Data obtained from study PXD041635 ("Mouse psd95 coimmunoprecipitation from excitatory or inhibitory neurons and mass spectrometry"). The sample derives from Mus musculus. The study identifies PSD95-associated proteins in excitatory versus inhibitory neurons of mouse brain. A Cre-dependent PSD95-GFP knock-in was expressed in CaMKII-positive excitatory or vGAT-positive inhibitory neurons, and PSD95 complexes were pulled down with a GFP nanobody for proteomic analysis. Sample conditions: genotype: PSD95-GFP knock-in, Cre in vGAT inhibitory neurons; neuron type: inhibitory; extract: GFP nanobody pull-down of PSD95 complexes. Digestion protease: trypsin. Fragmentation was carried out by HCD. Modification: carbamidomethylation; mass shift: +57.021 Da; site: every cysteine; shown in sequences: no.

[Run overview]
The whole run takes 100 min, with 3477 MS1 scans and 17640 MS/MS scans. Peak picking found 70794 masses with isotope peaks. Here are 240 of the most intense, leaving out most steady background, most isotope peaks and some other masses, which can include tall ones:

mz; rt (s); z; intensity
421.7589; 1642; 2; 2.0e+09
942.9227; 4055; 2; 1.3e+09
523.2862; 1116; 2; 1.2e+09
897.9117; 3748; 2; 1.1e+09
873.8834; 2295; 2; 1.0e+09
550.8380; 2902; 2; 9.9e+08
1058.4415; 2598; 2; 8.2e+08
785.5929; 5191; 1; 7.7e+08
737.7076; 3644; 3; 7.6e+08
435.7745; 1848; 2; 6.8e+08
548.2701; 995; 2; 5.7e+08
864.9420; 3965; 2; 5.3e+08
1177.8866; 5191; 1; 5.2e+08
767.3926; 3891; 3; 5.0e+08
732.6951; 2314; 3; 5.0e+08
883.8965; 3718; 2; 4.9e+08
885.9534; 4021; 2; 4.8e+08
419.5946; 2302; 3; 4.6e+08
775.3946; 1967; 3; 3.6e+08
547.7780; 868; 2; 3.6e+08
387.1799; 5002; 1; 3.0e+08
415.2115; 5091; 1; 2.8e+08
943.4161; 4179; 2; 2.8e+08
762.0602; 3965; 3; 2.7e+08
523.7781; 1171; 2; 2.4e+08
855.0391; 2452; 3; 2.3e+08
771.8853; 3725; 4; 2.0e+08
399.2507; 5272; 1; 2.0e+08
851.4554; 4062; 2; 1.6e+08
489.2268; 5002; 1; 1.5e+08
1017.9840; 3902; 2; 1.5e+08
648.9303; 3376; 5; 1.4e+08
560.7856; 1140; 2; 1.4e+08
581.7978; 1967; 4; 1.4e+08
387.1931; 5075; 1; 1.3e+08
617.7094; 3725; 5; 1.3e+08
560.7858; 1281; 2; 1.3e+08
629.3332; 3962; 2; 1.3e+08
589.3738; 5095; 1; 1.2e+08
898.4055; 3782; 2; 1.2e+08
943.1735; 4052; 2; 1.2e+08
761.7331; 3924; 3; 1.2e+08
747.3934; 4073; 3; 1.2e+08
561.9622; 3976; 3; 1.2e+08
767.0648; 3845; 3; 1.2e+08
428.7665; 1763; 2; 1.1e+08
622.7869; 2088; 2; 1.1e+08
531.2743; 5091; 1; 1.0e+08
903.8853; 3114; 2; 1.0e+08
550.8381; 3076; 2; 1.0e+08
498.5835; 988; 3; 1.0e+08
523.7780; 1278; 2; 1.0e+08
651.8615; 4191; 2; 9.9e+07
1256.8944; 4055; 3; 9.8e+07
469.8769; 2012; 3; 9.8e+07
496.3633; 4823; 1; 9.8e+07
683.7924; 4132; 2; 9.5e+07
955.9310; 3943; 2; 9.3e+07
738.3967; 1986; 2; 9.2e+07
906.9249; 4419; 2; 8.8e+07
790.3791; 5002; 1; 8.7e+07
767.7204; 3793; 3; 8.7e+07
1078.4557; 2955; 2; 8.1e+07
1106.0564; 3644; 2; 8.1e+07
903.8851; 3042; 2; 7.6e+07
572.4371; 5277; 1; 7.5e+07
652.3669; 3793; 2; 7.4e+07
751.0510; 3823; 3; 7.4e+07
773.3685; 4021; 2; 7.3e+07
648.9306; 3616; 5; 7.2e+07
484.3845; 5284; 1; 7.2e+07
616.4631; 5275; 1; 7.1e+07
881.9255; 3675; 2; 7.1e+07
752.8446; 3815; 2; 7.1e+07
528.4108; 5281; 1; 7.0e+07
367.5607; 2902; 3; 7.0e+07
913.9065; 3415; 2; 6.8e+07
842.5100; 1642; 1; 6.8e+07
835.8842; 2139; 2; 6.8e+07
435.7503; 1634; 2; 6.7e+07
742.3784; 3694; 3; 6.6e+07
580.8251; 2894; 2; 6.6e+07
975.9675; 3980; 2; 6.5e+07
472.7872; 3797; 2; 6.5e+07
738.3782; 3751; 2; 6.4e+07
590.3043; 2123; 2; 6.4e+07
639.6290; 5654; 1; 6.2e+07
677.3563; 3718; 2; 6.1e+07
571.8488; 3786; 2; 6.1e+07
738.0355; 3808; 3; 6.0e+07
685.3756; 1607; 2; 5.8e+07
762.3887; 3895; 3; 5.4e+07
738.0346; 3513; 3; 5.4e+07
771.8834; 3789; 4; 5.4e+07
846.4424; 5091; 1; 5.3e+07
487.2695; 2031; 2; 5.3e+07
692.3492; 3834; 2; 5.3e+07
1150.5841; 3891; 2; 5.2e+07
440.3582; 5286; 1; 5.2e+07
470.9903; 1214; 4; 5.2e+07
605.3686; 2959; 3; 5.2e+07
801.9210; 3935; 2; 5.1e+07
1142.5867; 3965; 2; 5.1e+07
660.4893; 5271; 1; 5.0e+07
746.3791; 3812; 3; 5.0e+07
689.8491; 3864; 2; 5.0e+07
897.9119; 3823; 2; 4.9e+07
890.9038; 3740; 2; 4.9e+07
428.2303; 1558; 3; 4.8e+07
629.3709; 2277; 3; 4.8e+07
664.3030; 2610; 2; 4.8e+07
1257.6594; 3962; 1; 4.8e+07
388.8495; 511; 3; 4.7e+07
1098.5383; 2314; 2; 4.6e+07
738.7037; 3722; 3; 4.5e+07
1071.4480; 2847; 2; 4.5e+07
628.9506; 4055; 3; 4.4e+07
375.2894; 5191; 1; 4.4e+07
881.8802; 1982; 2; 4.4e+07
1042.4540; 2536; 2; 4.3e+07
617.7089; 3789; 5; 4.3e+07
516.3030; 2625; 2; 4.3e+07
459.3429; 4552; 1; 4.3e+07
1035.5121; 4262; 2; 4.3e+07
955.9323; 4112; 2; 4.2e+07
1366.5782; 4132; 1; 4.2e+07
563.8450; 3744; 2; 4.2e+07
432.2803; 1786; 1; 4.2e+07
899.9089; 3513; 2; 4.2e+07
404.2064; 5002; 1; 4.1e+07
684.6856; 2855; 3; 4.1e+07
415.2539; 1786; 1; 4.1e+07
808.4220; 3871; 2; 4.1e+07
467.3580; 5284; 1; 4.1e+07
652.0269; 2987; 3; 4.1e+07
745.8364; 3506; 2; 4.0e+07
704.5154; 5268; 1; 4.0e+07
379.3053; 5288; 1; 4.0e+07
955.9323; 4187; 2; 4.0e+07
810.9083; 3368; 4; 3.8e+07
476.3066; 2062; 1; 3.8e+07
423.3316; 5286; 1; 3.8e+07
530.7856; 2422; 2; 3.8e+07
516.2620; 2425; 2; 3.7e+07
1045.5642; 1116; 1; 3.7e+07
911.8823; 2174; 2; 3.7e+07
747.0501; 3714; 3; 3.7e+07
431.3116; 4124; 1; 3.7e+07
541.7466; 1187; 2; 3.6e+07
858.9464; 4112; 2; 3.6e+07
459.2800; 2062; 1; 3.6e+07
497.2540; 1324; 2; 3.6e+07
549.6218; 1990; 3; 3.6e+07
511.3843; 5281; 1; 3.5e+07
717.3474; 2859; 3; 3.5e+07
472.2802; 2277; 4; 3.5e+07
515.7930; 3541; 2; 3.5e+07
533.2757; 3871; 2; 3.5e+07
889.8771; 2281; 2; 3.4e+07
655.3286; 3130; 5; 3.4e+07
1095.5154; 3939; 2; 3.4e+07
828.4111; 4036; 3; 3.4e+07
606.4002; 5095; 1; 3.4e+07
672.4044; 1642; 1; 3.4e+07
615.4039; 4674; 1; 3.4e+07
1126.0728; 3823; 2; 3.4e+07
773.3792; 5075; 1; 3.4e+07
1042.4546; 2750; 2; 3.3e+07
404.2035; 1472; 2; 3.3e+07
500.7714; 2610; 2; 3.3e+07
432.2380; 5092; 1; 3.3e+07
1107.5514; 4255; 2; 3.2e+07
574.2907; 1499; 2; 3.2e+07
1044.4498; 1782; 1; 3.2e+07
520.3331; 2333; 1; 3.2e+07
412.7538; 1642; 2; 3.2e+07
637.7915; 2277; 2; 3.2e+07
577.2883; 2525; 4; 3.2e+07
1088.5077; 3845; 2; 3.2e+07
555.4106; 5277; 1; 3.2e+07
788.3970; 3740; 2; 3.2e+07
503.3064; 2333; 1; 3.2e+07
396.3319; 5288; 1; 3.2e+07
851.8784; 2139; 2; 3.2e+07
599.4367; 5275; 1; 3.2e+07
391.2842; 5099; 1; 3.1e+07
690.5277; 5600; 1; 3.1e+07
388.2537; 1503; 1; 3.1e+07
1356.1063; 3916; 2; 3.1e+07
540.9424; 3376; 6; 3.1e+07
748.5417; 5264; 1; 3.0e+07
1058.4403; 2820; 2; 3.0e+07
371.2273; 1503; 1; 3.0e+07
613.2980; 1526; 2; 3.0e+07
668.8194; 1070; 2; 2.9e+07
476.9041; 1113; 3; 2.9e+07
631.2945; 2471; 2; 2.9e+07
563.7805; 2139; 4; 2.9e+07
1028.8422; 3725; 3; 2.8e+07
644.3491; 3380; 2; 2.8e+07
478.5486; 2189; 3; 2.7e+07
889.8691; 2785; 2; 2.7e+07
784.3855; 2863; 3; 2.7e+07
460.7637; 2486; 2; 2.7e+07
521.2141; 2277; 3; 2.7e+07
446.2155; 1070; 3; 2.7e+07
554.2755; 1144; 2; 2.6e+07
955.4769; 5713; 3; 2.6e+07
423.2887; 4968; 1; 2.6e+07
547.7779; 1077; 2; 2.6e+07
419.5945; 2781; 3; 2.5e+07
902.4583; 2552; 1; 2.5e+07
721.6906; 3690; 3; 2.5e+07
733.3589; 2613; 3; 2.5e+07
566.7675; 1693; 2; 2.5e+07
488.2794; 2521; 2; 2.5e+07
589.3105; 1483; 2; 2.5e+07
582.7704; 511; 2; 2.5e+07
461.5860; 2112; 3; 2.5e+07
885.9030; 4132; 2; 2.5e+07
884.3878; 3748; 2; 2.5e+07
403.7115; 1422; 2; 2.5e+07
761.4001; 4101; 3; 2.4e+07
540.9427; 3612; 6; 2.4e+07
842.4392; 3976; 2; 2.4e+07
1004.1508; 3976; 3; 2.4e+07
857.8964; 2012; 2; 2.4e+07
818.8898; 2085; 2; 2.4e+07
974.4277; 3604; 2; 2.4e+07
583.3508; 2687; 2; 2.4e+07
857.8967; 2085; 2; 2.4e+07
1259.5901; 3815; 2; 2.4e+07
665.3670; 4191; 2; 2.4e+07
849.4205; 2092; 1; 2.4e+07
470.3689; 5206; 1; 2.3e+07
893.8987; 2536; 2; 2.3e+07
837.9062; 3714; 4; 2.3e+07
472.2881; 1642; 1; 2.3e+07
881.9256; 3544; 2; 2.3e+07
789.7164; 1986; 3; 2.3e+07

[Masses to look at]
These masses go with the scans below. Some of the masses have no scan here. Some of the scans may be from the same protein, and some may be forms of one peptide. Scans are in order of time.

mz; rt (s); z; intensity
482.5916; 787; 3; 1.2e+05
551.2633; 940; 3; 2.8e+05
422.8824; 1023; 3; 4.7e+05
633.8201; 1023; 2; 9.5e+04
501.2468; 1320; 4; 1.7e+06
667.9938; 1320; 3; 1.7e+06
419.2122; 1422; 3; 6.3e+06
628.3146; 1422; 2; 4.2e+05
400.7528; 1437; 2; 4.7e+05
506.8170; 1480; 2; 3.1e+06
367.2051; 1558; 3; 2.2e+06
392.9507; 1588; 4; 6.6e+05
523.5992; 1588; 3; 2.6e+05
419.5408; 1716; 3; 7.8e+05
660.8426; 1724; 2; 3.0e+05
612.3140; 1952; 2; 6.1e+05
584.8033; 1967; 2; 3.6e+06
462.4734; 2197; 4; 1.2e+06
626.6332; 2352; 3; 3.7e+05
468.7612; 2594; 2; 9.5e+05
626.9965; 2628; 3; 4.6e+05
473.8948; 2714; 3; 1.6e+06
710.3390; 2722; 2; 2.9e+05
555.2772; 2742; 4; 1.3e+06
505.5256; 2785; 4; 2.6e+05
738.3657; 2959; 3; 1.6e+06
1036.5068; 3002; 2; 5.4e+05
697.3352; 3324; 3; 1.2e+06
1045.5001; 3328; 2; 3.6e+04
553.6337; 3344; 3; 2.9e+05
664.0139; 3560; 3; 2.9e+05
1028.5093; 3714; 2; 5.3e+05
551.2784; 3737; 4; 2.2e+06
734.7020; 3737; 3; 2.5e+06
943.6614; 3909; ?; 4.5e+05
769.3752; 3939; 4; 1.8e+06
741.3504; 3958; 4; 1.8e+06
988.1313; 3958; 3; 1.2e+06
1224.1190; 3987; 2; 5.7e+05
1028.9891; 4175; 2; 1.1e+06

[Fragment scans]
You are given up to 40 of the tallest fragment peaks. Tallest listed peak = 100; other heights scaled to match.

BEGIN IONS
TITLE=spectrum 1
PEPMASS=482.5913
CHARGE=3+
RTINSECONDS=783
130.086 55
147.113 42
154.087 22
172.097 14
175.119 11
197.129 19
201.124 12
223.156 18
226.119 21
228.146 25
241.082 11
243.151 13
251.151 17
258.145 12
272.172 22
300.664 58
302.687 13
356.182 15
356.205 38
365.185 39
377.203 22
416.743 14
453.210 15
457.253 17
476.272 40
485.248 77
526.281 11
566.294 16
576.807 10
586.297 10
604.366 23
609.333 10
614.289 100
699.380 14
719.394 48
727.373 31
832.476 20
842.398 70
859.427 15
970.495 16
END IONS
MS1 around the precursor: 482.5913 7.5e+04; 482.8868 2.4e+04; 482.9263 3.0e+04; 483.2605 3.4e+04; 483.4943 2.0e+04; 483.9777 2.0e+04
Best hit: RAQEELDKVTEK (prob. 99%)
Matched peaks:
147.113  y1
377.203  y3
476.272  y4
604.366  y5
302.687  y5^2+
719.394  y6
832.476  y7
416.743  y7^2+
228.146  b2
356.205  b3
485.248  b4
614.289  b5
727.373  b6
842.398  b7
970.495  b8
130.086  y1-NH3
258.145  y2-H2O
526.281  b9-H2O^2+
576.807  b10-H2O^2+
457.253  a4
586.297  a5
699.380  a6
201.124  internal-VT

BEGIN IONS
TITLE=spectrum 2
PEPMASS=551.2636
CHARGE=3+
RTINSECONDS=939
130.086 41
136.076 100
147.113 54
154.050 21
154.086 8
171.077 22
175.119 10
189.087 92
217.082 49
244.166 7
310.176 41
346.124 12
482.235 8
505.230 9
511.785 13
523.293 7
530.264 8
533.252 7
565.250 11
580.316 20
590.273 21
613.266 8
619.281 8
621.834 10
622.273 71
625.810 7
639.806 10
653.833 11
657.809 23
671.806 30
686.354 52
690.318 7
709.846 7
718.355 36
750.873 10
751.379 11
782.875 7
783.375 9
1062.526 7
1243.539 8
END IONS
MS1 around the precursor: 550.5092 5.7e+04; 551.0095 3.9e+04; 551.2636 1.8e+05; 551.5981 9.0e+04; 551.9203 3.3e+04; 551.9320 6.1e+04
Best hit: SEEM[Oxidation]HRLTENVYK (prob. 99%)
Matched peaks:
147.113  y1
310.176  y2
523.293  y4
511.785  y8^2+
580.316  y9^2+
653.833  y10^2+
718.355  y11^2+
782.875  y12^2+
217.082  b2
346.124  b3
565.250  b9^2+
1243.539  b10
622.273  b10^2+
671.806  b11^2+
130.086  y1-NH3
621.834  y10-CH4SO^2+
686.354  y11-CH4SO^2+
709.846  y11-NH3^2+
750.873  y12-CH4SO^2+
613.266  b10-H2O^2+
189.087  a2
136.076  imm Y
751.379  y12-CH4SO^2+ 13C
783.375  y12^2+ 13C

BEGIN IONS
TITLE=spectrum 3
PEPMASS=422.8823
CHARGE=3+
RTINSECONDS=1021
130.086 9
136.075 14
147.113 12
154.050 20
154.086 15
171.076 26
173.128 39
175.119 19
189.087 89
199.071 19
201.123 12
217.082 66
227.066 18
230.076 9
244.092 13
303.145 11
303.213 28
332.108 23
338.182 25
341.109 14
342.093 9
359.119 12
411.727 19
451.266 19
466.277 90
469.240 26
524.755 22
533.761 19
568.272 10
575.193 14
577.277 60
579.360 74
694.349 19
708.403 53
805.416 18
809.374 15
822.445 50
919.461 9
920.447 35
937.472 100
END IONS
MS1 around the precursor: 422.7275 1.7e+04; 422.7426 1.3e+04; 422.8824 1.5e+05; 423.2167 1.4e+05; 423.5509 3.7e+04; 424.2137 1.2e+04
Best hit: LSEDNELYRK (prob. 99%)
Matched peaks:
147.113  y1
303.213  y2
466.277  y3
579.360  y4
708.403  y5
822.445  y6
411.727  y6^2+
937.472  y7
469.240  y7^2+
533.761  y8^2+
577.277  y9^2+
201.123  b2
130.086  y1-NH3
805.416  y6-NH3
919.461  y7-H2O
920.447  y7-NH3
524.755  y8-H2O^2+
568.272  y9-H2O^2+
173.128  a2
189.087  internal-SE-CO
199.071  internal-SE-H2O
217.082  internal-SE
230.076  internal-DN
244.092  internal-NE
332.108  internal-SED
341.109  internal-EDN-H2O
359.119  internal-EDN
136.075  imm Y

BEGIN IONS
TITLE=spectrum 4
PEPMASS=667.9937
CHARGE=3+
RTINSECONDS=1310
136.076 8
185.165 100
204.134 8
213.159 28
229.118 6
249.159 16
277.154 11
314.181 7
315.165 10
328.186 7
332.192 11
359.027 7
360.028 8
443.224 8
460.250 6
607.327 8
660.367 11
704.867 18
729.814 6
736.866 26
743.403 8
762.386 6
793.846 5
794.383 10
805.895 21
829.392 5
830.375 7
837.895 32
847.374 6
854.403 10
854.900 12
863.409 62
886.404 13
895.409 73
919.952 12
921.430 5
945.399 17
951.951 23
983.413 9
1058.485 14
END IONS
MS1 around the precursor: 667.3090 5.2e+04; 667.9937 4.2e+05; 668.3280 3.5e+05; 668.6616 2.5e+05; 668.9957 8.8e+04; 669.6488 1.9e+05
Best hit: VLDSDGSDRLHM[Oxidation]SLQQGK (prob. 99%)
Matched peaks:
204.134  y2
332.192  y3
460.250  y4
660.367  y6
607.327  y10^2+
736.866  y13^2+
794.383  y14^2+
837.895  y15^2+
895.409  y16^2+
951.951  y17^2+
213.159  b2
328.186  b3
314.181  y3-H2O
315.165  y3-NH3
443.224  y4-NH3
743.403  y7-CH4SO
704.867  y13-CH4SO^2+
805.895  y15-CH4SO^2+
863.409  y16-CH4SO^2+
886.404  y16-H2O^2+
919.952  y17-CH4SO^2+
185.165  a2
229.118  internal-LD

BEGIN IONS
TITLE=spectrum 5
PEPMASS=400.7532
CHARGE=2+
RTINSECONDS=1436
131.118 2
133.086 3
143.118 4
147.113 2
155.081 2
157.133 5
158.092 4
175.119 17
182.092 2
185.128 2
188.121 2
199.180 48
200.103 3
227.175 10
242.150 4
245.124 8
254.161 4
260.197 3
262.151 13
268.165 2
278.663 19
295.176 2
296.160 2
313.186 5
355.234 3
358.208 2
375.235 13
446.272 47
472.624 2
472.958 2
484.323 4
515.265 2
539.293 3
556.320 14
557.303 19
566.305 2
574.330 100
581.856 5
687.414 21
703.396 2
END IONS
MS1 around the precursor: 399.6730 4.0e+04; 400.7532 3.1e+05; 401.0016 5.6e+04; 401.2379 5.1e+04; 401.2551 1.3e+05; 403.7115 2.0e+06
Best hit: LLQAISR (prob. 98%)
Matched peaks:
175.119  y1
262.151  y2
375.235  y3
446.272  y4
574.330  y5
687.414  y6
227.175  b2
355.234  b3
158.092  y1-NH3
245.124  y2-NH3
358.208  y3-NH3
556.320  y5-H2O
557.303  y5-NH3
278.663  y5-H2O^2+
199.180  a2
157.133  internal-AI-CO
185.128  internal-AI
200.103  internal-QA
242.150  internal-LQ
313.186  internal-LQA

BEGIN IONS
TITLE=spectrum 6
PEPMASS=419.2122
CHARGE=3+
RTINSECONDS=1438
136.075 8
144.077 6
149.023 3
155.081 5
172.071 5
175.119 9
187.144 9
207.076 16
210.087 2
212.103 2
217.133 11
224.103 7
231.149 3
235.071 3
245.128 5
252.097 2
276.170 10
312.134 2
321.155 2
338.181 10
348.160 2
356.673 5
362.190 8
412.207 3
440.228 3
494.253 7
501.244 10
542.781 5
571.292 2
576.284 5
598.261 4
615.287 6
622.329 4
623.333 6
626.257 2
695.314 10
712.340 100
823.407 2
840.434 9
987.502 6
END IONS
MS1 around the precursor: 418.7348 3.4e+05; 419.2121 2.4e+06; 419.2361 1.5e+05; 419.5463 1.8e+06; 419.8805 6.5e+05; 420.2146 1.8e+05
Best hit: NGPFKPNYYR (prob. 99%)
Matched peaks:
175.119  y1
338.181  y2
501.244  y3
615.287  y4
712.340  y5
356.673  y5^2+
840.434  y6
987.502  y7
494.253  y7^2+
542.781  y8^2+
362.190  y8^3+
571.292  y9^2+
172.071  b2
321.155  y2-NH3
598.261  y4-NH3
695.314  y5-NH3
348.160  y5-NH3^2+
823.407  y6-NH3
412.207  y6-NH3^2+
252.097  b3-NH3
623.333  b6-H2O
144.077  a2
155.081  internal-GP
212.103  internal-PN
217.133  internal-PF-CO
245.128  internal-PF
276.170  internal-FK
136.075  imm Y

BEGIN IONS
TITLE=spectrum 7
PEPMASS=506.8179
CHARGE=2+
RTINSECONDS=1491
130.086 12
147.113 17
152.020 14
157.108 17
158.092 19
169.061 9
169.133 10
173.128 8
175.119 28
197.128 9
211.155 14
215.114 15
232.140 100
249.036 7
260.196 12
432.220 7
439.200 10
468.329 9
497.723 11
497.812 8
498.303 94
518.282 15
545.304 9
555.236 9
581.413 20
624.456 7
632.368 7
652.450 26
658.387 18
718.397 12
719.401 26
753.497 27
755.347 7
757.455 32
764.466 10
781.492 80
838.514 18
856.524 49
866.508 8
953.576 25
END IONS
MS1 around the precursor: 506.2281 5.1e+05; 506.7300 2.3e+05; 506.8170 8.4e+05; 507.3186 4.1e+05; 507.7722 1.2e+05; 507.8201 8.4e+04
Best hit: RVVLLAEGR (prob. 99%)
Matched peaks:
175.119  y1
232.140  y2
432.220  y4
545.304  y5
658.387  y6
757.455  y7
856.524  y8
468.329  b4
581.413  b5
652.450  b6
781.492  b7
838.514  b8
157.108  y1-H2O
158.092  y1-NH3
215.114  y2-NH3
764.466  b7-NH3
624.456  a6
753.497  a7
497.812  parent-H2O^2+
498.303  parent-NH3^2+

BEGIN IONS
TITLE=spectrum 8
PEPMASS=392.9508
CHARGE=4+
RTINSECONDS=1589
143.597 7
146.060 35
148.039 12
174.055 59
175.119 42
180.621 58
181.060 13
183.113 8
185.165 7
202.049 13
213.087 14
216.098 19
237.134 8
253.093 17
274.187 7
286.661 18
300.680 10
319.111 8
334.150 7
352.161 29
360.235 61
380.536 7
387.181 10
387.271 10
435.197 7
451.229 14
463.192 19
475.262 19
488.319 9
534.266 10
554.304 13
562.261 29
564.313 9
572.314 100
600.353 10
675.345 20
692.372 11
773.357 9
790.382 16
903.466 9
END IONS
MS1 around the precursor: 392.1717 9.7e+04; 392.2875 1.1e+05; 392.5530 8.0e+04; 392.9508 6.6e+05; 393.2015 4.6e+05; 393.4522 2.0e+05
Best hit: SQVDHVIW[Dioxidation]PDGKR (prob. 90%)
Matched peaks:
175.119  y1
360.235  y3
180.621  y3^2+
475.262  y4
572.314  y5
286.661  y5^2+
790.382  y6
903.466  y7
380.536  y9^3+
216.098  b2
143.597  y2-NH3^2+
554.304  y5-H2O
773.357  y6-NH3
387.181  y6-NH3^2+
213.087  internal-PD
237.134  internal-HV
253.093  internal-DH
352.161  internal-VDH
451.229  internal-VDHV

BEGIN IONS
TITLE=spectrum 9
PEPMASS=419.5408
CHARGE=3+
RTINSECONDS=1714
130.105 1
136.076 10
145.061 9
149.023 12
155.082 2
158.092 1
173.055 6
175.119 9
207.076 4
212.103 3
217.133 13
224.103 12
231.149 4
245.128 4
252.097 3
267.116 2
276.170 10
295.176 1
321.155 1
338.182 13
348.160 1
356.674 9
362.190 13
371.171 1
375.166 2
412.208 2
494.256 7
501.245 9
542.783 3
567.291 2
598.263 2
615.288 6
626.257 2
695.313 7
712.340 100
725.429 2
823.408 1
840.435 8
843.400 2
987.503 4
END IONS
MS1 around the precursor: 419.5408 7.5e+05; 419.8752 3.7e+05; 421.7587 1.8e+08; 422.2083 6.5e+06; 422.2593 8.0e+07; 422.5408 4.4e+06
Compared with scan 6, this peptide measures about 0.99 Da heavier. Recurring here: scan 6's y4, y5, y5^2+, y6, y7, y7^2+, y8^2+ and y8^3+. Moved by the same mass: scan 6's b2 to 173.055.
Best hit: N[Deamidated]GPFKPNYYR (prob. 98%)
Matched peaks:
175.119  y1
338.182  y2
501.245  y3
615.288  y4
712.340  y5
356.674  y5^2+
840.435  y6
987.503  y7
494.256  y7^2+
542.783  y8^2+
362.190  y8^3+
173.055  b2
158.092  y1-NH3
321.155  y2-NH3
598.263  y4-NH3
695.313  y5-NH3
348.160  y5-NH3^2+
823.408  y6-NH3
412.208  y6-NH3^2+
252.097  b3-H2O
145.061  a2
155.082  internal-GP
212.103  internal-PN
217.133  internal-PF-CO
245.128  internal-PF
276.170  internal-FK
375.166  internal-PNY
136.076  imm Y

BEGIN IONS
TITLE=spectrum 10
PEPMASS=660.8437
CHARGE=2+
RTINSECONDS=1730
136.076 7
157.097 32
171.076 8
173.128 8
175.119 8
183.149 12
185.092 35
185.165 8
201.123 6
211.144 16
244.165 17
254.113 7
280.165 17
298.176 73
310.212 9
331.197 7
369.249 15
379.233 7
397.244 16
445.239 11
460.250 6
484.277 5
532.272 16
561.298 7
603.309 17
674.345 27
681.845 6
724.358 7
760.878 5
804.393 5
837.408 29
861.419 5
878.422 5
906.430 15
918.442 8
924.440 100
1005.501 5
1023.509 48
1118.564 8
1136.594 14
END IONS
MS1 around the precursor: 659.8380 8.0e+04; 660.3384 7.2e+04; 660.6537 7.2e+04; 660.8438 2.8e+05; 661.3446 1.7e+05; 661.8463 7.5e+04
Best hit: SPLVSYAASGGSPK (prob. 99%)
Matched peaks:
244.165  y2
331.197  y3
445.239  y5
532.272  y6
603.309  y7
674.345  y8
837.408  y9
924.440  y10
1023.509  y11
1136.594  y12
185.092  b2
298.176  b3
397.244  b4
484.277  b5
906.430  y10-H2O
1005.501  y11-H2O
280.165  b3-H2O
379.233  b4-H2O
157.097  a2
369.249  a4
183.149  internal-PL-CO
211.144  internal-PL
310.212  internal-PLV
136.076  imm Y

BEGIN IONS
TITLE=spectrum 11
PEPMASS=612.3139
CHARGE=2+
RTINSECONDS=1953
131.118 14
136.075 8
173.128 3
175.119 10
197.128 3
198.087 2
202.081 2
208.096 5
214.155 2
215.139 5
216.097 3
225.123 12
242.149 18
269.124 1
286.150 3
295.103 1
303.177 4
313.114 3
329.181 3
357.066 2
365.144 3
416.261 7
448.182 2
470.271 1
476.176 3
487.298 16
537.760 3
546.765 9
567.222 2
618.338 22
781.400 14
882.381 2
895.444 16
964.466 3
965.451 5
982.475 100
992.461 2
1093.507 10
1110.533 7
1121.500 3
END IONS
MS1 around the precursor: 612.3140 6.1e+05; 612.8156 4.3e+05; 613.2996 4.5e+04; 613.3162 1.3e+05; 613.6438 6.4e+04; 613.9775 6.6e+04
Best hit: IQSNYMALQR (prob. 99%)
Matched peaks:
175.119  y1
303.177  y2
416.261  y3
487.298  y4
618.338  y5
781.400  y6
895.444  y7
982.475  y8
1110.533  y9
242.149  b2
329.181  b3
286.150  y2-NH3
470.271  y4-NH3
964.466  y8-H2O
965.451  y8-NH3
1093.507  y9-NH3
546.765  y9-H2O^2+
225.123  b2-NH3
214.155  a2
198.087  internal-QS-H2O
202.081  internal-SN
216.097  internal-QS
365.144  internal-SNY
136.075  imm Y

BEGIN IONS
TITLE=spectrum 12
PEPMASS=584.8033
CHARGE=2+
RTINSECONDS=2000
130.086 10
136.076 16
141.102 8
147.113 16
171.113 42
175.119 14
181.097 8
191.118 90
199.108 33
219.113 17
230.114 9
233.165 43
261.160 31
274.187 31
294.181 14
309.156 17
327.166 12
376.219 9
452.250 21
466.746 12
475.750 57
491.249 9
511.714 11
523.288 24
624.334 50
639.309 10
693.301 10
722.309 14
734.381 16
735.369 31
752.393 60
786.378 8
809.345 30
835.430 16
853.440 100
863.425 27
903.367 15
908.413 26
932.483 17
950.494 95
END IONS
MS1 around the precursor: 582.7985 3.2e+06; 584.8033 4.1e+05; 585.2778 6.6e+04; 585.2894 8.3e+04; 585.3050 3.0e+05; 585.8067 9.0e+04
Best hit: AFPTQTAGTFK (prob. 99%)
Matched peaks:
147.113  y1
294.181  y2
452.250  y4
523.288  y5
624.334  y6
752.393  y7
853.440  y8
950.494  y9
475.750  y9^2+
219.113  b2
130.086  y1-NH3
734.381  y7-H2O
735.369  y7-NH3
835.430  y8-H2O
932.483  y9-H2O
466.746  y9-H2O^2+
191.118  a2
171.113  internal-PT-CO
181.097  internal-PT-H2O
199.108  internal-PT
230.114  internal-TQ
309.156  internal-PTQ-H2O
327.166  internal-PTQ

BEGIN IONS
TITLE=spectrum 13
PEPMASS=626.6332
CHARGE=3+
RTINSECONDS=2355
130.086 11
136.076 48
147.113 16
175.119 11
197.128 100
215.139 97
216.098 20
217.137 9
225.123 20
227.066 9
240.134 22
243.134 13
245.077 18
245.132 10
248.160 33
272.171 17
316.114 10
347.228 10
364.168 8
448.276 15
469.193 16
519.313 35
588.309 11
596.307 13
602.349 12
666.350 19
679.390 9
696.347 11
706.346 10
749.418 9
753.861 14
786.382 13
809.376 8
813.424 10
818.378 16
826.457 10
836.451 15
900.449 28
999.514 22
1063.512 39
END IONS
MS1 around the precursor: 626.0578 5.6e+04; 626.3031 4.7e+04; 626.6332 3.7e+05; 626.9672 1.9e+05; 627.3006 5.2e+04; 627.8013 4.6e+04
Best hit: EIEDAEKYSFM[Oxidation]ATVTK (prob. 99%)
Matched peaks:
147.113  y1
248.160  y2
347.228  y3
448.276  y4
519.313  y5
666.350  y6
813.424  y7
900.449  y8
1063.512  y9
596.307  y10^2+
696.347  y12^2+
753.861  y13^2+
818.378  y14^2+
243.134  b2
130.086  y1-NH3
602.349  y6-CH4SO
749.418  y7-CH4SO
836.451  y8-CH4SO
999.514  y9-CH4SO
786.382  y14-CH4SO^2+
809.376  y14-H2O^2+
225.123  b2-H2O
469.193  b4-H2O
215.139  a2
227.066  internal-ED-H2O
245.077  internal-ED
316.114  internal-EDA
136.076  imm Y

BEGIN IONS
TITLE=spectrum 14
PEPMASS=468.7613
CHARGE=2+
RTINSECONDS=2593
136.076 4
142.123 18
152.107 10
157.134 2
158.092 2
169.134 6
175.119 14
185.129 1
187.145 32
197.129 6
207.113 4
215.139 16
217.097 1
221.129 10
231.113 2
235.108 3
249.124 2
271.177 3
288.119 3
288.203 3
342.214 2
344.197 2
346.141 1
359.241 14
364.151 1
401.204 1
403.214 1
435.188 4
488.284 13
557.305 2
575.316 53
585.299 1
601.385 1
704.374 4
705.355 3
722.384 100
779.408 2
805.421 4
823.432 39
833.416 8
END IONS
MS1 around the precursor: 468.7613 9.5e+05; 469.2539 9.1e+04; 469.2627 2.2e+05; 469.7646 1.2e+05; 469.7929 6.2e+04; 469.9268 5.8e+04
Best hit: LTFSEAIR (prob. 99%)
Matched peaks:
175.119  y1
288.203  y2
359.241  y3
488.284  y4
575.316  y5
722.384  y6
823.432  y7
215.139  b2
158.092  y1-NH3
271.177  y2-NH3
342.214  y3-NH3
557.305  y5-H2O
704.374  y6-H2O
705.355  y6-NH3
805.421  y7-H2O
403.214  y7-H2O^2+
197.129  b2-H2O
344.197  b3-H2O
187.145  a2
157.134  internal-AI-CO
185.129  internal-AI
207.113  internal-FS-CO
217.097  internal-FS-H2O
221.129  internal-TF-CO
231.113  internal-TF-H2O
235.108  internal-FS
249.124  internal-TF
288.119  internal-SEA
346.141  internal-FSE-H2O
364.151  internal-FSE
401.204  internal-SEAI
435.188  internal-FSEA

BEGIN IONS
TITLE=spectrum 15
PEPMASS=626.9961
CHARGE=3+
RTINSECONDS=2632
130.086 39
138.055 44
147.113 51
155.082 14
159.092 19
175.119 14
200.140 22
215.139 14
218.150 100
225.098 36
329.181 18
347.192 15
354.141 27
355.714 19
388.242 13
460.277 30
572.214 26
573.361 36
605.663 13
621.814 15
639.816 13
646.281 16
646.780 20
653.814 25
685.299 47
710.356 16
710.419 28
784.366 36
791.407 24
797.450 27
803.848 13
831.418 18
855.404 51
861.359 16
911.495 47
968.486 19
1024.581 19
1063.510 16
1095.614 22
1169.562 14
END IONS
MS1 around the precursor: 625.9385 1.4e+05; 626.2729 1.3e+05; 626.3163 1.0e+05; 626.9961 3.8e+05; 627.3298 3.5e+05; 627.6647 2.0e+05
Best hit: AM[Oxidation]SHEIVALNSHLLEAK (prob. 99%)
Matched peaks:
147.113  y1
218.150  y2
347.192  y3
460.277  y4
573.361  y5
710.419  y6
355.714  y6^2+
797.450  y7
911.495  y8
1024.581  y9
1095.614  y10
572.214  b5
685.299  b6
784.366  b7
855.404  b8
968.486  b9
1169.562  b11
653.814  b12^2+
710.356  b13^2+
831.418  b15^2+
130.086  y1-NH3
200.140  y2-H2O
329.181  y3-H2O
155.082  b2-CH4SO
791.407  b8-CH4SO
605.663  parent-CH4SO^3+
225.098  internal-SH
354.141  internal-SHE

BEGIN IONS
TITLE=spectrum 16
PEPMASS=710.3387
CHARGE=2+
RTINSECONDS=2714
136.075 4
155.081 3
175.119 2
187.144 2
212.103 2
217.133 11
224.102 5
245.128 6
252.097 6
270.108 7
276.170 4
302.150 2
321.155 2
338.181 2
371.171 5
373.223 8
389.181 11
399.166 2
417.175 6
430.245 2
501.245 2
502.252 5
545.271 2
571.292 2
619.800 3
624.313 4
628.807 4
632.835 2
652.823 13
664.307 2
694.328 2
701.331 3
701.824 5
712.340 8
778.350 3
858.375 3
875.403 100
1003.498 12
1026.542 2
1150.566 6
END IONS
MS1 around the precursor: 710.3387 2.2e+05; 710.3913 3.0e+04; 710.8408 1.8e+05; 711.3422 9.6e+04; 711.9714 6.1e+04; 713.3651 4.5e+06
Compared with scan 9, the neutral mass is about 163.06 Da heavier. Moved by the same mass: that scan's y1 to 338.181 (y2 here), y2 to 501.245 (y3 here), y3 to 664.307 (y4 here), y4 to 778.350 (y5 here), y5 to 875.403 (y6 here).
Best hit: N[Deamidated]GPFKPNYYRY (prob. 99%)
Matched peaks:
338.181  y2
501.245  y3
664.307  y4
778.350  y5
875.403  y6
1003.498  y7
502.252  y7^2+
1150.566  y8
624.313  y9^2+
652.823  y10^2+
270.108  b3
417.175  b4
545.271  b5
619.800  b10^2+
321.155  y2-NH3
858.375  y6-NH3
252.097  b3-H2O
399.166  b4-H2O
389.181  a4
701.331  parent-H2O^2+
701.824  parent-NH3^2+
155.081  internal-GP
212.103  internal-PN
217.133  internal-PF-CO
245.128  internal-PF
276.170  internal-FK
302.150  internal-GPF
373.223  internal-PFK
430.245  internal-GPFK
694.328  internal-PNYYR
136.075  imm Y

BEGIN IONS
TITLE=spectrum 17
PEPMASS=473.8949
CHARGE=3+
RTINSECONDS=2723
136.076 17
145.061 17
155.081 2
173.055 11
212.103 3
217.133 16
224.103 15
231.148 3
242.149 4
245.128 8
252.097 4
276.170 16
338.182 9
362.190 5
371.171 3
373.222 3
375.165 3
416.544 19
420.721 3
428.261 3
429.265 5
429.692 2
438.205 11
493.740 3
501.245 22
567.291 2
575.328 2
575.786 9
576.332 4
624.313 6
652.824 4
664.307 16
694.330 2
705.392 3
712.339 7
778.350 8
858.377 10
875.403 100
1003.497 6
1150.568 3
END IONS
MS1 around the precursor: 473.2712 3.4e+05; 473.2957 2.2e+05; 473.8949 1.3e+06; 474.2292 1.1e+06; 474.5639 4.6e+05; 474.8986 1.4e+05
Same neutral mass as scan 16, in a different charge state and at about the same time. The peaks in common include scan 16's y3, y4, y5, y6, y7, y8, y9^2+ and y10^2+.
Best hit: N[Deamidated]GPFKPNYYRY (prob. 99%)
Matched peaks:
338.182  y2
501.245  y3
664.307  y4
778.350  y5
875.403  y6
438.205  y6^2+
1003.497  y7
1150.568  y8
575.786  y8^2+
624.313  y9^2+
416.544  y9^3+
652.824  y10^2+
173.055  b2
858.377  y6-NH3
429.692  y6-NH3^2+
493.740  y7-NH3^2+
252.097  b3-H2O
145.061  a2
155.081  internal-GP
212.103  internal-PN
217.133  internal-PF-CO
245.128  internal-PF
276.170  internal-FK
373.222  internal-PFK
375.165  internal-PNY
694.330  internal-PNYYR
136.076  imm Y

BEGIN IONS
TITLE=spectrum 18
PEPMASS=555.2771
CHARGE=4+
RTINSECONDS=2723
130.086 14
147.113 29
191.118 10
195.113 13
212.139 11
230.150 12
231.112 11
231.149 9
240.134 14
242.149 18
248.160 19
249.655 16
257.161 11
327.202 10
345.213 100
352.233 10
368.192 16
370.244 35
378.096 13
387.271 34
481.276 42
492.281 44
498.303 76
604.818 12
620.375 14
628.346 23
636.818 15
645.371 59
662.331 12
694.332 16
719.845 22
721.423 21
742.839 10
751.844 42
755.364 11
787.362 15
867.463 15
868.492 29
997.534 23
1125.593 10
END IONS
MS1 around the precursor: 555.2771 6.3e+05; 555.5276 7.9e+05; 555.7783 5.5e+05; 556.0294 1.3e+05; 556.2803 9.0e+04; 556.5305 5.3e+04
Best hit: KQIQFADDM[Oxidation]QEFTKFPTK (prob. 99%)
Matched peaks:
147.113  y1
248.160  y2
345.213  y3
492.281  y4
620.375  y5
721.423  y6
868.492  y7
997.534  y8
1125.593  y9
636.818  y10^2+
694.332  y11^2+
751.844  y12^2+
787.362  y13^2+
257.161  b2
370.244  b3
498.303  b4
249.655  b4^2+
645.371  b5
130.086  y1-NH3
230.150  y2-H2O
327.202  y3-H2O
604.818  y10-CH4SO^2+
662.331  y11-CH4SO^2+
719.845  y12-CH4SO^2+
742.839  y12-H2O^2+
755.364  y13-CH4SO^2+
240.134  b2-NH3
352.233  b3-H2O
481.276  b4-NH3
628.346  b5-NH3
242.149  internal-QI
378.096  internal-DDM[Oxidation]

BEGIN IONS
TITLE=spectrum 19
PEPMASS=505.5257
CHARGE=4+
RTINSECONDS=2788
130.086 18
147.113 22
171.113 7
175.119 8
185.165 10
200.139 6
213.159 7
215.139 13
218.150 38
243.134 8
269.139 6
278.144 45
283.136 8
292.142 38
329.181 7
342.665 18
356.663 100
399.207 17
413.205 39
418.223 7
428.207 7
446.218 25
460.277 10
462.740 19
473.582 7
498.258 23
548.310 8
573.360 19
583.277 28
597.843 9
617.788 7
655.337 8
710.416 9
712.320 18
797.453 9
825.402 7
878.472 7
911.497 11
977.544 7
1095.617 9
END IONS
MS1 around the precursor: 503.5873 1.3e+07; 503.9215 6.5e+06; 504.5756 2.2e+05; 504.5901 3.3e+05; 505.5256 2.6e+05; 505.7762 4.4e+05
Against scan 15, the neutral mass is about 140.11 Da heavier. Shared peaks include scan 15's y1, y2, y4, y5, y6, y7, y8 and y10. Shifted by that mass: that scan's b5 to 712.320 (b6 here), b6 to 825.402 (b7 here).
Best hit: RAMSHEIVALNSHLLEAK (prob. 99%)
Matched peaks:
147.113  y1
218.150  y2
460.277  y4
573.360  y5
710.416  y6
797.453  y7
911.497  y8
1095.617  y10
548.310  y10^2+
597.843  y11^2+
446.218  b4
583.277  b5
292.142  b5^2+
712.320  b6
356.663  b6^2+
825.402  b7
413.205  b7^2+
462.740  b8^2+
498.258  b9^2+
655.337  b12^2+
130.086  y1-NH3
200.139  y2-H2O
329.181  y3-H2O
428.207  b4-H2O
283.136  b5-H2O^2+
418.223  a4
171.113  internal-VA
185.165  internal-IV-CO
213.159  internal-IV
215.139  internal-EI-CO
243.134  internal-EI

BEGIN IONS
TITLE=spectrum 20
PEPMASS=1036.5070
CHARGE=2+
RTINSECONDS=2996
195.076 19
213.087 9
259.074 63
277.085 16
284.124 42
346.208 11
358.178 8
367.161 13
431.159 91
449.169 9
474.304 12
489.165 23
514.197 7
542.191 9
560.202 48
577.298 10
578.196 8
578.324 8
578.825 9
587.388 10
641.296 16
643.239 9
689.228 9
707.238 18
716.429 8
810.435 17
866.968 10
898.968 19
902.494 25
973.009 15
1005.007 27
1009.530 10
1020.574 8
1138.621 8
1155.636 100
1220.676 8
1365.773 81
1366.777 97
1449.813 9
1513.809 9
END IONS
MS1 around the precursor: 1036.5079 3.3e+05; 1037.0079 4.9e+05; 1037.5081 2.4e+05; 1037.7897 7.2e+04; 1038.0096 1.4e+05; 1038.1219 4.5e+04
Best hit: [Acetyl]-SM[Oxidation]PDAM[Oxidation]PLPGVGEELKQAK (prob. 99%)
Matched peaks:
346.208  y3
474.304  y4
587.388  y5
716.429  y6
902.494  y8
1155.636  y11
578.324  y11^2+
1365.773  y13
277.085  b2
489.165  b4
560.202  b5
707.238  b6
1138.621  y11-NH3
213.087  b2-CH4SO
259.074  b2-H2O
542.191  b5-H2O
643.239  b6-CH4SO
689.228  b6-H2O
284.124  internal-PDA
358.178  internal-M[Oxidation]PL
431.159  internal-M[Oxidation]PDA
641.296  internal-PDAM[Oxidation]PL
578.825  y11^2+ 13C
1366.777  y13 13C

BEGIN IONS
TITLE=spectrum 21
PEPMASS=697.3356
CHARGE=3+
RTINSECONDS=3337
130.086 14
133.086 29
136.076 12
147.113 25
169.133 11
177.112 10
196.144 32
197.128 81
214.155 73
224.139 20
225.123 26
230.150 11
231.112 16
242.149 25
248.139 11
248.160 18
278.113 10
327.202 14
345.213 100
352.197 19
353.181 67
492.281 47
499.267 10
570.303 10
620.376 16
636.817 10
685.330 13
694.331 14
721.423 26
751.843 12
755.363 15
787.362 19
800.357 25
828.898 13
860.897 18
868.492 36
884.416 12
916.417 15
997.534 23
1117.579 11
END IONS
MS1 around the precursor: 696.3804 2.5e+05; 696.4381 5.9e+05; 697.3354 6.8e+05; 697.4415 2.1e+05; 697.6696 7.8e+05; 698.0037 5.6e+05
Against scan 18, the neutral mass is about 128.09 Da lighter. Shared peaks include scan 18's y5, y6, y7, y8, y10^2+, y11^2+, y12^2+ and y13^2+. Shifted by that mass: that scan's b3 to 242.149 (b2 here).
Best hit: QIQFADDM[Oxidation]QEFTKFPTK (prob. 99%)
Matched peaks:
147.113  y1
248.160  y2
345.213  y3
492.281  y4
620.376  y5
721.423  y6
868.492  y7
997.534  y8
499.267  y8^2+
636.817  y10^2+
694.331  y11^2+
751.843  y12^2+
787.362  y13^2+
860.897  y14^2+
242.149  b2
130.086  y1-NH3
230.150  y2-H2O
327.202  y3-H2O
755.363  y13-CH4SO^2+
828.898  y14-CH4SO^2+
916.417  y15-NH3^2+
224.139  b2-H2O
225.123  b2-NH3
352.197  b3-H2O
353.181  b3-NH3
570.303  b5-H2O
685.330  b6-H2O
800.357  b7-H2O
214.155  a2

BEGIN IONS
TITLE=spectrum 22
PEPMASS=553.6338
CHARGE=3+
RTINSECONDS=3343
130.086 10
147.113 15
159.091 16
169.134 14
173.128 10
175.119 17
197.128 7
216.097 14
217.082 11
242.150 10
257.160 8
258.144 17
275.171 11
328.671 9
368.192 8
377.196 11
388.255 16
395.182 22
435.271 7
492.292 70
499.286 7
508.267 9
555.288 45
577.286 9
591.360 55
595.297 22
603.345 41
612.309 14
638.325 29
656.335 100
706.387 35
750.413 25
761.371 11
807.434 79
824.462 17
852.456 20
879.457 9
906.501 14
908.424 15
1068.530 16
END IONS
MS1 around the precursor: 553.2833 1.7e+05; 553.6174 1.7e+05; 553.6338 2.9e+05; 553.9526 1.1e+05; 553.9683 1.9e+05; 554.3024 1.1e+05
Best hit: RPSVDTPVTDVGFLR (prob. 99%)
Matched peaks:
175.119  y1
435.271  y3
492.292  y4
591.360  y5
706.387  y6
807.434  y7
906.501  y8
555.288  b5
656.335  b6
328.671  b6^2+
377.196  b7^2+
852.456  b8
1068.530  b10
638.325  b6-H2O
368.192  b7-H2O^2+
824.462  a8
169.134  internal-PV-CO
197.128  internal-PV
217.082  internal-DT

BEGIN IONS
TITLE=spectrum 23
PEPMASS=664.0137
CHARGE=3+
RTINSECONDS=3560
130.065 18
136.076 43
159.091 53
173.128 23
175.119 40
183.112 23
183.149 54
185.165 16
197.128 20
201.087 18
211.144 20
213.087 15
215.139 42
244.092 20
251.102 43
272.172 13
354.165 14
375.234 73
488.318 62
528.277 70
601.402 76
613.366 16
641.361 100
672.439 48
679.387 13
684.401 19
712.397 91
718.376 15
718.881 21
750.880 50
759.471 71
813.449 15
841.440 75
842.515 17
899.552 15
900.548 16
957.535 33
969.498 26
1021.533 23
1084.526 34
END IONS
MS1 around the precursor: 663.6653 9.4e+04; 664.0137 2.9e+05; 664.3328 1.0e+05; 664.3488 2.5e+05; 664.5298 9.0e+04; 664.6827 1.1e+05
Best hit: REIEIAEQDM[Oxidation]SALISLR (prob. 99%)
Matched peaks:
175.119  y1
375.234  y3
488.318  y4
601.402  y5
672.439  y6
759.471  y7
1021.533  y9
528.277  b4
641.361  b5
712.397  b6
841.440  b7
969.498  b8
1084.526  b9
957.535  y9-CH4SO
613.366  a5
684.401  a6
813.449  a7
201.087  internal-AE
244.092  internal-QD

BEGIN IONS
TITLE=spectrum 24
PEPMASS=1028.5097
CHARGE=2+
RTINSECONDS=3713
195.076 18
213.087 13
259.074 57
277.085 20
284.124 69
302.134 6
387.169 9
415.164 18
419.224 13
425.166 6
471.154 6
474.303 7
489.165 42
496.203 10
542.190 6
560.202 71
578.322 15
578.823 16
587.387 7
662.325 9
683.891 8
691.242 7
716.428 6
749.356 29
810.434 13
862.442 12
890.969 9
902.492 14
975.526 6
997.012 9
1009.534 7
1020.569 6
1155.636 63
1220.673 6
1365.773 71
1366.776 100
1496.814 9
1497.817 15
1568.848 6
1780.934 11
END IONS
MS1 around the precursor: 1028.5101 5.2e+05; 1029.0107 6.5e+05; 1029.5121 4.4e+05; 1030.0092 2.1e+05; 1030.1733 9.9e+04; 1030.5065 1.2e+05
Relative to scan 20, this peptide measures about 15.99 Da lighter. Shared peaks include scan 20's b5, y4, y5, y6, y8, y11, y11^2+ and y13. Moved by the same mass: that scan's b6 to 691.242.
Best hit: [Acetyl]-SM[Oxidation]PDAMPLPGVGEELKQAK (prob. 99%)
Matched peaks:
474.303  y4
587.387  y5
716.428  y6
902.492  y8
1155.636  y11
578.322  y11^2+
1365.773  y13
1496.814  y14
277.085  b2
489.165  b4
560.202  b5
691.242  b6
213.087  b2-CH4SO
259.074  b2-H2O
425.166  b4-CH4SO
471.154  b4-H2O
496.203  b5-CH4SO
542.190  b5-H2O
284.124  internal-PDA
415.164  internal-PDAM
578.823  y11^2+ 13C
1366.776  y13 13C
1497.817  y14 13C

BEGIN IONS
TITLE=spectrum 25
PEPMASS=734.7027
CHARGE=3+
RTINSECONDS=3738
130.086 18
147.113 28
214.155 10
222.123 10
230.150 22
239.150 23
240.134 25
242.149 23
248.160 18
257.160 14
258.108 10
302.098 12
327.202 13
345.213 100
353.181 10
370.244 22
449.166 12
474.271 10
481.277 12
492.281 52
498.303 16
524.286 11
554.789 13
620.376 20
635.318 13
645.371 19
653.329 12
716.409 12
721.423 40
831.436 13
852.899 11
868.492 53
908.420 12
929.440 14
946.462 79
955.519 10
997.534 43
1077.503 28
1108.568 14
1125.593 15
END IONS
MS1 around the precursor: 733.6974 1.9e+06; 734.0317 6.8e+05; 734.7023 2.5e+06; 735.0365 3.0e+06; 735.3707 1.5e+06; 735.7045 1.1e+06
Against scan 18, the neutral mass is about 15.99 Da lighter. Shared peaks include that scan's y2, y3, y4, y5, y6, y7, y8 and y9.
Best hit: KQIQFADDMQEFTKFPTK (prob. 99%)
Matched peaks:
147.113  y1
248.160  y2
345.213  y3
492.281  y4
620.376  y5
721.423  y6
868.492  y7
997.534  y8
1125.593  y9
852.899  y14^2+
257.160  b2
370.244  b3
498.303  b4
645.371  b5
716.409  b6
831.436  b7
946.462  b8
1077.503  b9
929.440  b15^2+
130.086  y1-NH3
230.150  y2-H2O
327.202  y3-H2O
474.271  y4-H2O
1108.568  y9-NH3
554.789  y9-NH3^2+
908.420  y15-NH3^2+
239.150  b2-H2O
240.134  b2-NH3
481.277  b4-NH3
214.155  internal-QI-CO
242.149  internal-QI
258.108  internal-QE
302.098  internal-ADD
449.166  internal-FADD
524.286  internal-FTKF

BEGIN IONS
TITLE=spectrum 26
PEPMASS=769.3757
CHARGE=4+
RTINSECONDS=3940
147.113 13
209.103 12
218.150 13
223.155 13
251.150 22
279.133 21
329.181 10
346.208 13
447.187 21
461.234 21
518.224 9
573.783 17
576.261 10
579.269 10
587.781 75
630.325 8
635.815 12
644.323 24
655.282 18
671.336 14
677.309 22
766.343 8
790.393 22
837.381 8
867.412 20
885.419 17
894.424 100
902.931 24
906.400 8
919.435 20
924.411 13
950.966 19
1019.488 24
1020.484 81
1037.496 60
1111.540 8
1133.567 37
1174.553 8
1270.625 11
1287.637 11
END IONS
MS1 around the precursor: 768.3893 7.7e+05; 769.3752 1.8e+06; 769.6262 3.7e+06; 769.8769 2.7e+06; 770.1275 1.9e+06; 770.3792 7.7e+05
Best hit: KMDEYVASLHLPSFDAHLTELTDDQAK (prob. 99%)
Matched peaks:
147.113  y1
218.150  y2
346.208  y3
461.234  y4
576.261  y5
677.309  y6
790.393  y7
919.435  y8
1020.484  y9
1133.567  y10
1270.625  y11
635.815  y11^2+
671.336  y12^2+
894.424  y16^2+
950.966  y17^2+
1019.488  y18^2+
766.343  b6
837.381  b7
924.411  b8
1037.496  b9
1174.553  b10
587.781  b10^2+
1287.637  b11
644.323  b11^2+
867.412  b15^2+
902.931  b16^2+
329.181  y3-NH3
885.419  y16-H2O^2+
906.400  b8-H2O
579.269  b10-NH3^2+
209.103  internal-AH
223.155  internal-LH-CO
251.150  internal-LH
447.187  internal-PSFD
518.224  internal-PSFDA
655.282  internal-PSFDAH

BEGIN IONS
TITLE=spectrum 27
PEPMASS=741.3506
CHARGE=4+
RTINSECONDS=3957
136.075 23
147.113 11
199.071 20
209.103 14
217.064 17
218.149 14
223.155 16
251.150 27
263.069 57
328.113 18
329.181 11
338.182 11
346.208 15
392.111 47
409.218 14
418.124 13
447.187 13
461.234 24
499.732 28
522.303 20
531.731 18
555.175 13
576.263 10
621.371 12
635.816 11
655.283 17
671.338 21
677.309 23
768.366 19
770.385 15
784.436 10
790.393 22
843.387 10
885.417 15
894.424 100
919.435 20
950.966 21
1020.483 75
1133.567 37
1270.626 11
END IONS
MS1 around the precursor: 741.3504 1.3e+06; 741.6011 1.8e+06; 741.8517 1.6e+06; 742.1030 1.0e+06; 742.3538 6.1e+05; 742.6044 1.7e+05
Compared with scan 26, this peptide measures about 112.10 Da lighter. Shared peaks include scan 26's y8, y9, y10, y11, y11^2+, y12^2+, y16^2+ and y17^2+. Moved by the same mass, divided by the ion's charge: that scan's b10^2+ to 531.731 (b9^2+ here).
Best hit: M[Oxidation]DEYVASLHLPSFDAHLTELTDDQAK (prob. 99%)
Matched peaks:
147.113  y1
218.149  y2
346.208  y3
461.234  y4
576.263  y5
677.309  y6
790.393  y7
919.435  y8
1020.483  y9
1133.567  y10
1270.626  y11
635.816  y11^2+
671.338  y12^2+
894.424  y16^2+
950.966  y17^2+
770.385  y21^3+
263.069  b2
392.111  b3
555.175  b4
531.731  b9^2+
329.181  y3-NH3
885.417  y16-H2O^2+
199.071  b2-CH4SO
328.113  b3-CH4SO
209.103  internal-AH
223.155  internal-LH-CO
251.150  internal-LH
338.182  internal-SLH
409.218  internal-ASLH
447.187  internal-PSFD
655.283  internal-PSFDAH
136.075  imm Y

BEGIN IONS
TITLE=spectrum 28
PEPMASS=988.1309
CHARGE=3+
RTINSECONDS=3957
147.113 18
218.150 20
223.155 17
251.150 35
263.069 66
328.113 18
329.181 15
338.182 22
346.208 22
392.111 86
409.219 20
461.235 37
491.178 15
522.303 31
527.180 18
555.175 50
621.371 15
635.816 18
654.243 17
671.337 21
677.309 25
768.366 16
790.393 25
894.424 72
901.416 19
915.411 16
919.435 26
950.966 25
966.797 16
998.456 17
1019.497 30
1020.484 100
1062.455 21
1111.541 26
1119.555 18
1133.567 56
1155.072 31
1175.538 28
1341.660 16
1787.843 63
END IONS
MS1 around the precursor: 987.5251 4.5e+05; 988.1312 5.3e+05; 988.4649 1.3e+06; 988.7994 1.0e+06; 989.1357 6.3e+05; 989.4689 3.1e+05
The same neutral mass as scan 27, at another charge and at about the same time. Recurring here: that scan's y7, y8, y9, y10, y11^2+, y12^2+, y16^2+ and y17^2+.
Best hit: M[Oxidation]DEYVASLHLPSFDAHLTELTDDQAK (prob. 99%)
Matched peaks:
147.113  y1
218.150  y2
346.208  y3
461.235  y4
677.309  y6
790.393  y7
919.435  y8
1020.484  y9
1133.567  y10
635.816  y11^2+
1341.660  y12
671.337  y12^2+
1787.843  y16
894.424  y16^2+
950.966  y17^2+
1019.497  y18^2+
1119.555  y20^2+
1155.072  y21^2+
263.069  b2
392.111  b3
555.175  b4
654.243  b5
1062.455  b9
1175.538  b10
915.411  b16^2+
329.181  y3-NH3
328.113  b3-CH4SO
491.178  b4-CH4SO
998.456  b9-CH4SO
1111.541  b10-CH4SO
527.180  a4
966.797  parent-CH4SO^3+
223.155  internal-LH-CO
251.150  internal-LH
338.182  internal-SLH
409.219  internal-ASLH

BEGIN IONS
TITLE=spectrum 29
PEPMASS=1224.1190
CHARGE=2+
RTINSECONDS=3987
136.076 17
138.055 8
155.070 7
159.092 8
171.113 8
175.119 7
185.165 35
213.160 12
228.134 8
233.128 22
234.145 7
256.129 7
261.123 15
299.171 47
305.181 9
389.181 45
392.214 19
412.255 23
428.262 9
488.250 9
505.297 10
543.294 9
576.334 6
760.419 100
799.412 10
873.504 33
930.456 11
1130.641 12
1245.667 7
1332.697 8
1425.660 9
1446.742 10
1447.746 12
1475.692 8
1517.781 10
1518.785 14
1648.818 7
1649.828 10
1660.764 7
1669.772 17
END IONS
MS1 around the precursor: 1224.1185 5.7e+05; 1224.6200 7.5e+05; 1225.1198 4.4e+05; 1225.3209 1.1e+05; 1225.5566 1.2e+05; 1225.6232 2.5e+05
Best hit: AVQLMQQMANSN[Deamidated]GSILPSALSASK (prob. 98%)
Matched peaks:
234.145  y2
305.181  y3
392.214  y4
505.297  y5
576.334  y6
760.419  y8
873.504  y9
1130.641  y12
1245.667  y13
1332.697  y14
1446.742  y15
1517.781  y16
1648.818  y17
171.113  b2
299.171  b3
412.255  b4
543.294  b5
799.412  b7
930.456  b8
228.134  internal-VQ
256.129  internal-PSA
1447.746  y15 13C
1518.785  y16 13C
1649.828  y17 13C

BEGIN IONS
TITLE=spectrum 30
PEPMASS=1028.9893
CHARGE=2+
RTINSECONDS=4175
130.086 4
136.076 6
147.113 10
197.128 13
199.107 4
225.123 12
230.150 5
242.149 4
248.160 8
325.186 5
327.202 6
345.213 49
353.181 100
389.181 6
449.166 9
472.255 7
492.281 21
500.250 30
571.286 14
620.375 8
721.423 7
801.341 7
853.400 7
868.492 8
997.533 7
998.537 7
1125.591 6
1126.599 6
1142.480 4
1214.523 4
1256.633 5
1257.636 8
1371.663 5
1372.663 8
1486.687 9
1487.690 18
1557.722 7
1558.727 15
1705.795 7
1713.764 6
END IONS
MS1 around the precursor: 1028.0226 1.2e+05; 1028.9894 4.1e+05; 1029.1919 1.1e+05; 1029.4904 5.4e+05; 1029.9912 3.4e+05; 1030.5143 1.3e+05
Relative to scan 21, this peptide measures about 33.02 Da lighter. Recurring here: that scan's y1, y2, y3, y4, y5, y6, y7 and y8.
Best hit: [Gln->pyro-Glu]-QIQFADDMQEFTKFPTK (prob. 99%)
Matched peaks:
147.113  y1
248.160  y2
345.213  y3
492.281  y4
620.375  y5
721.423  y6
868.492  y7
997.533  y8
1125.591  y9
1256.633  y10
1371.663  y11
1486.687  y12
1557.722  y13
225.123  b2
353.181  b3
500.250  b4
571.286  b5
801.341  b7
130.086  y1-NH3
230.150  y2-H2O
327.202  y3-H2O
197.128  a2
325.186  a3
472.255  a4
199.107  internal-PT
242.149  internal-IQ
449.166  internal-FADD
998.537  y8 13C
1126.599  y9 13C
1257.636  y10 13C
1372.663  y11 13C

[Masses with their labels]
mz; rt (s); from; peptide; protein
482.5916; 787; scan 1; RAQEELDKVTEK; Begain
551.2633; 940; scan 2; SEEM[Oxidation]HRLTENVYK; Baiap2
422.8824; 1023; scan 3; LSEDNELYRK; Begain
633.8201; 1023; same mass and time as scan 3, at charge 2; LSEDNELYRK; Begain
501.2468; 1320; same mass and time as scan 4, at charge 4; VLDSDGSDRLHM[Oxidation]SLQQGK; Baiap2
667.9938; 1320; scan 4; VLDSDGSDRLHM[Oxidation]SLQQGK; Baiap2
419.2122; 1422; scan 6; NGPFKPNYYR; Ahcyl1 (or a close relative)
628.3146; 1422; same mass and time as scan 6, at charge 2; NGPFKPNYYR; Ahcyl1 (or a close relative)
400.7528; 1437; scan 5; LLQAISR; Slc12a5 (or a close relative)
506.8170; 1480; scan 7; RVVLLAEGR; Ahcyl1
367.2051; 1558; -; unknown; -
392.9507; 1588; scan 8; SQVDHVIW[Dioxidation]PDGKR; Ahcyl1 (or a close relative)
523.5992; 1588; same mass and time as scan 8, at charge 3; SQVDHVIW[Dioxidation]PDGKR; Ahcyl1 (or a close relative)
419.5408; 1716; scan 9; N[Deamidated]GPFKPNYYR; Ahcyl1 (or a close relative)
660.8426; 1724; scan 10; SPLVSYAASGGSPK; Arhgef26
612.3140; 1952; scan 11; IQSNYMALQR; Begain
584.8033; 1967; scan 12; AFPTQTAGTFK; Baiap2
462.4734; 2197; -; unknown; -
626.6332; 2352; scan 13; EIEDAEKYSFM[Oxidation]ATVTK; Ahcyl1
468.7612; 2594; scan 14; LTFSEAIR; Gria4
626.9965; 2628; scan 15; AM[Oxidation]SHEIVALNSHLLEAK; Begain
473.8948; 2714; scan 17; N[Deamidated]GPFKPNYYRY; Ahcyl1 (or a close relative)
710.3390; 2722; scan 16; N[Deamidated]GPFKPNYYRY; Ahcyl1 (or a close relative)
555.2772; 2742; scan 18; KQIQFADDM[Oxidation]QEFTKFPTK; Ahcyl1
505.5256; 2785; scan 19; RAMSHEIVALNSHLLEAK; Begain
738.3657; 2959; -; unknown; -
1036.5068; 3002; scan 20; [Acetyl]-SM[Oxidation]PDAM[Oxidation]PLPGVGEELKQAK; Ahcyl1
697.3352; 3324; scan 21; QIQFADDM[Oxidation]QEFTKFPTK; Ahcyl1
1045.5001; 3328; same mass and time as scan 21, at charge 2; QIQFADDM[Oxidation]QEFTKFPTK; Ahcyl1
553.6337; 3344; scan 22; RPSVDTPVTDVGFLR; Begain
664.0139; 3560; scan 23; REIEIAEQDM[Oxidation]SALISLR; Ahcyl1
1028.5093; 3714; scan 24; [Acetyl]-SM[Oxidation]PDAMPLPGVGEELKQAK; Ahcyl1
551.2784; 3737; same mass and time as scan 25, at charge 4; KQIQFADDMQEFTKFPTK; Ahcyl1
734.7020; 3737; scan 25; KQIQFADDMQEFTKFPTK; Ahcyl1
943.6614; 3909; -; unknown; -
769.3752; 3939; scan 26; KMDEYVASLHLPSFDAHLTELTDDQAK; Ahcyl1
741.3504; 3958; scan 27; M[Oxidation]DEYVASLHLPSFDAHLTELTDDQAK; Ahcyl1
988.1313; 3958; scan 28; M[Oxidation]DEYVASLHLPSFDAHLTELTDDQAK; Ahcyl1
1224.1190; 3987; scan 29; AVQLMQQMANSN[Deamidated]GSILPSALSASK; Baiap2
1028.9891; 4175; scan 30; [Gln->pyro-Glu]-QIQFADDMQEFTKFPTK; Ahcyl1

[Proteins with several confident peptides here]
- Scans 1, 3, 11, 15, 19 and 22: 6 peptides of Brain-enriched guanylate kinase-associated protein (Begain, Q68EF6). These scans cover residues 45-56, 60-69, 90-107, 113-122 and 244-258 of its 600 residues.
- Scans 2, 4, 12 and 29: 4 peptides of BAR/IMD domain-containing adapter protein 2 (Baiap2, Q8BKX1). These scans cover residues 6-18, 240-263, 435-452 and 478-488 of its 535 residues.
- Scans 6, 7, 8, 9, 13, 16, 17, 18, 20, 21, 23, 24, 25, 26, 27, 28 and 30: 11 peptides of S-adenosylhomocysteine hydrolase-like protein 1 (Ahcyl1, Q80SW1). These scans cover residues 2-36, 40-57, 118-134, 421-441, 487-513 and 520-530 of its 530 residues. 3 of the peptides could also come from a close relative.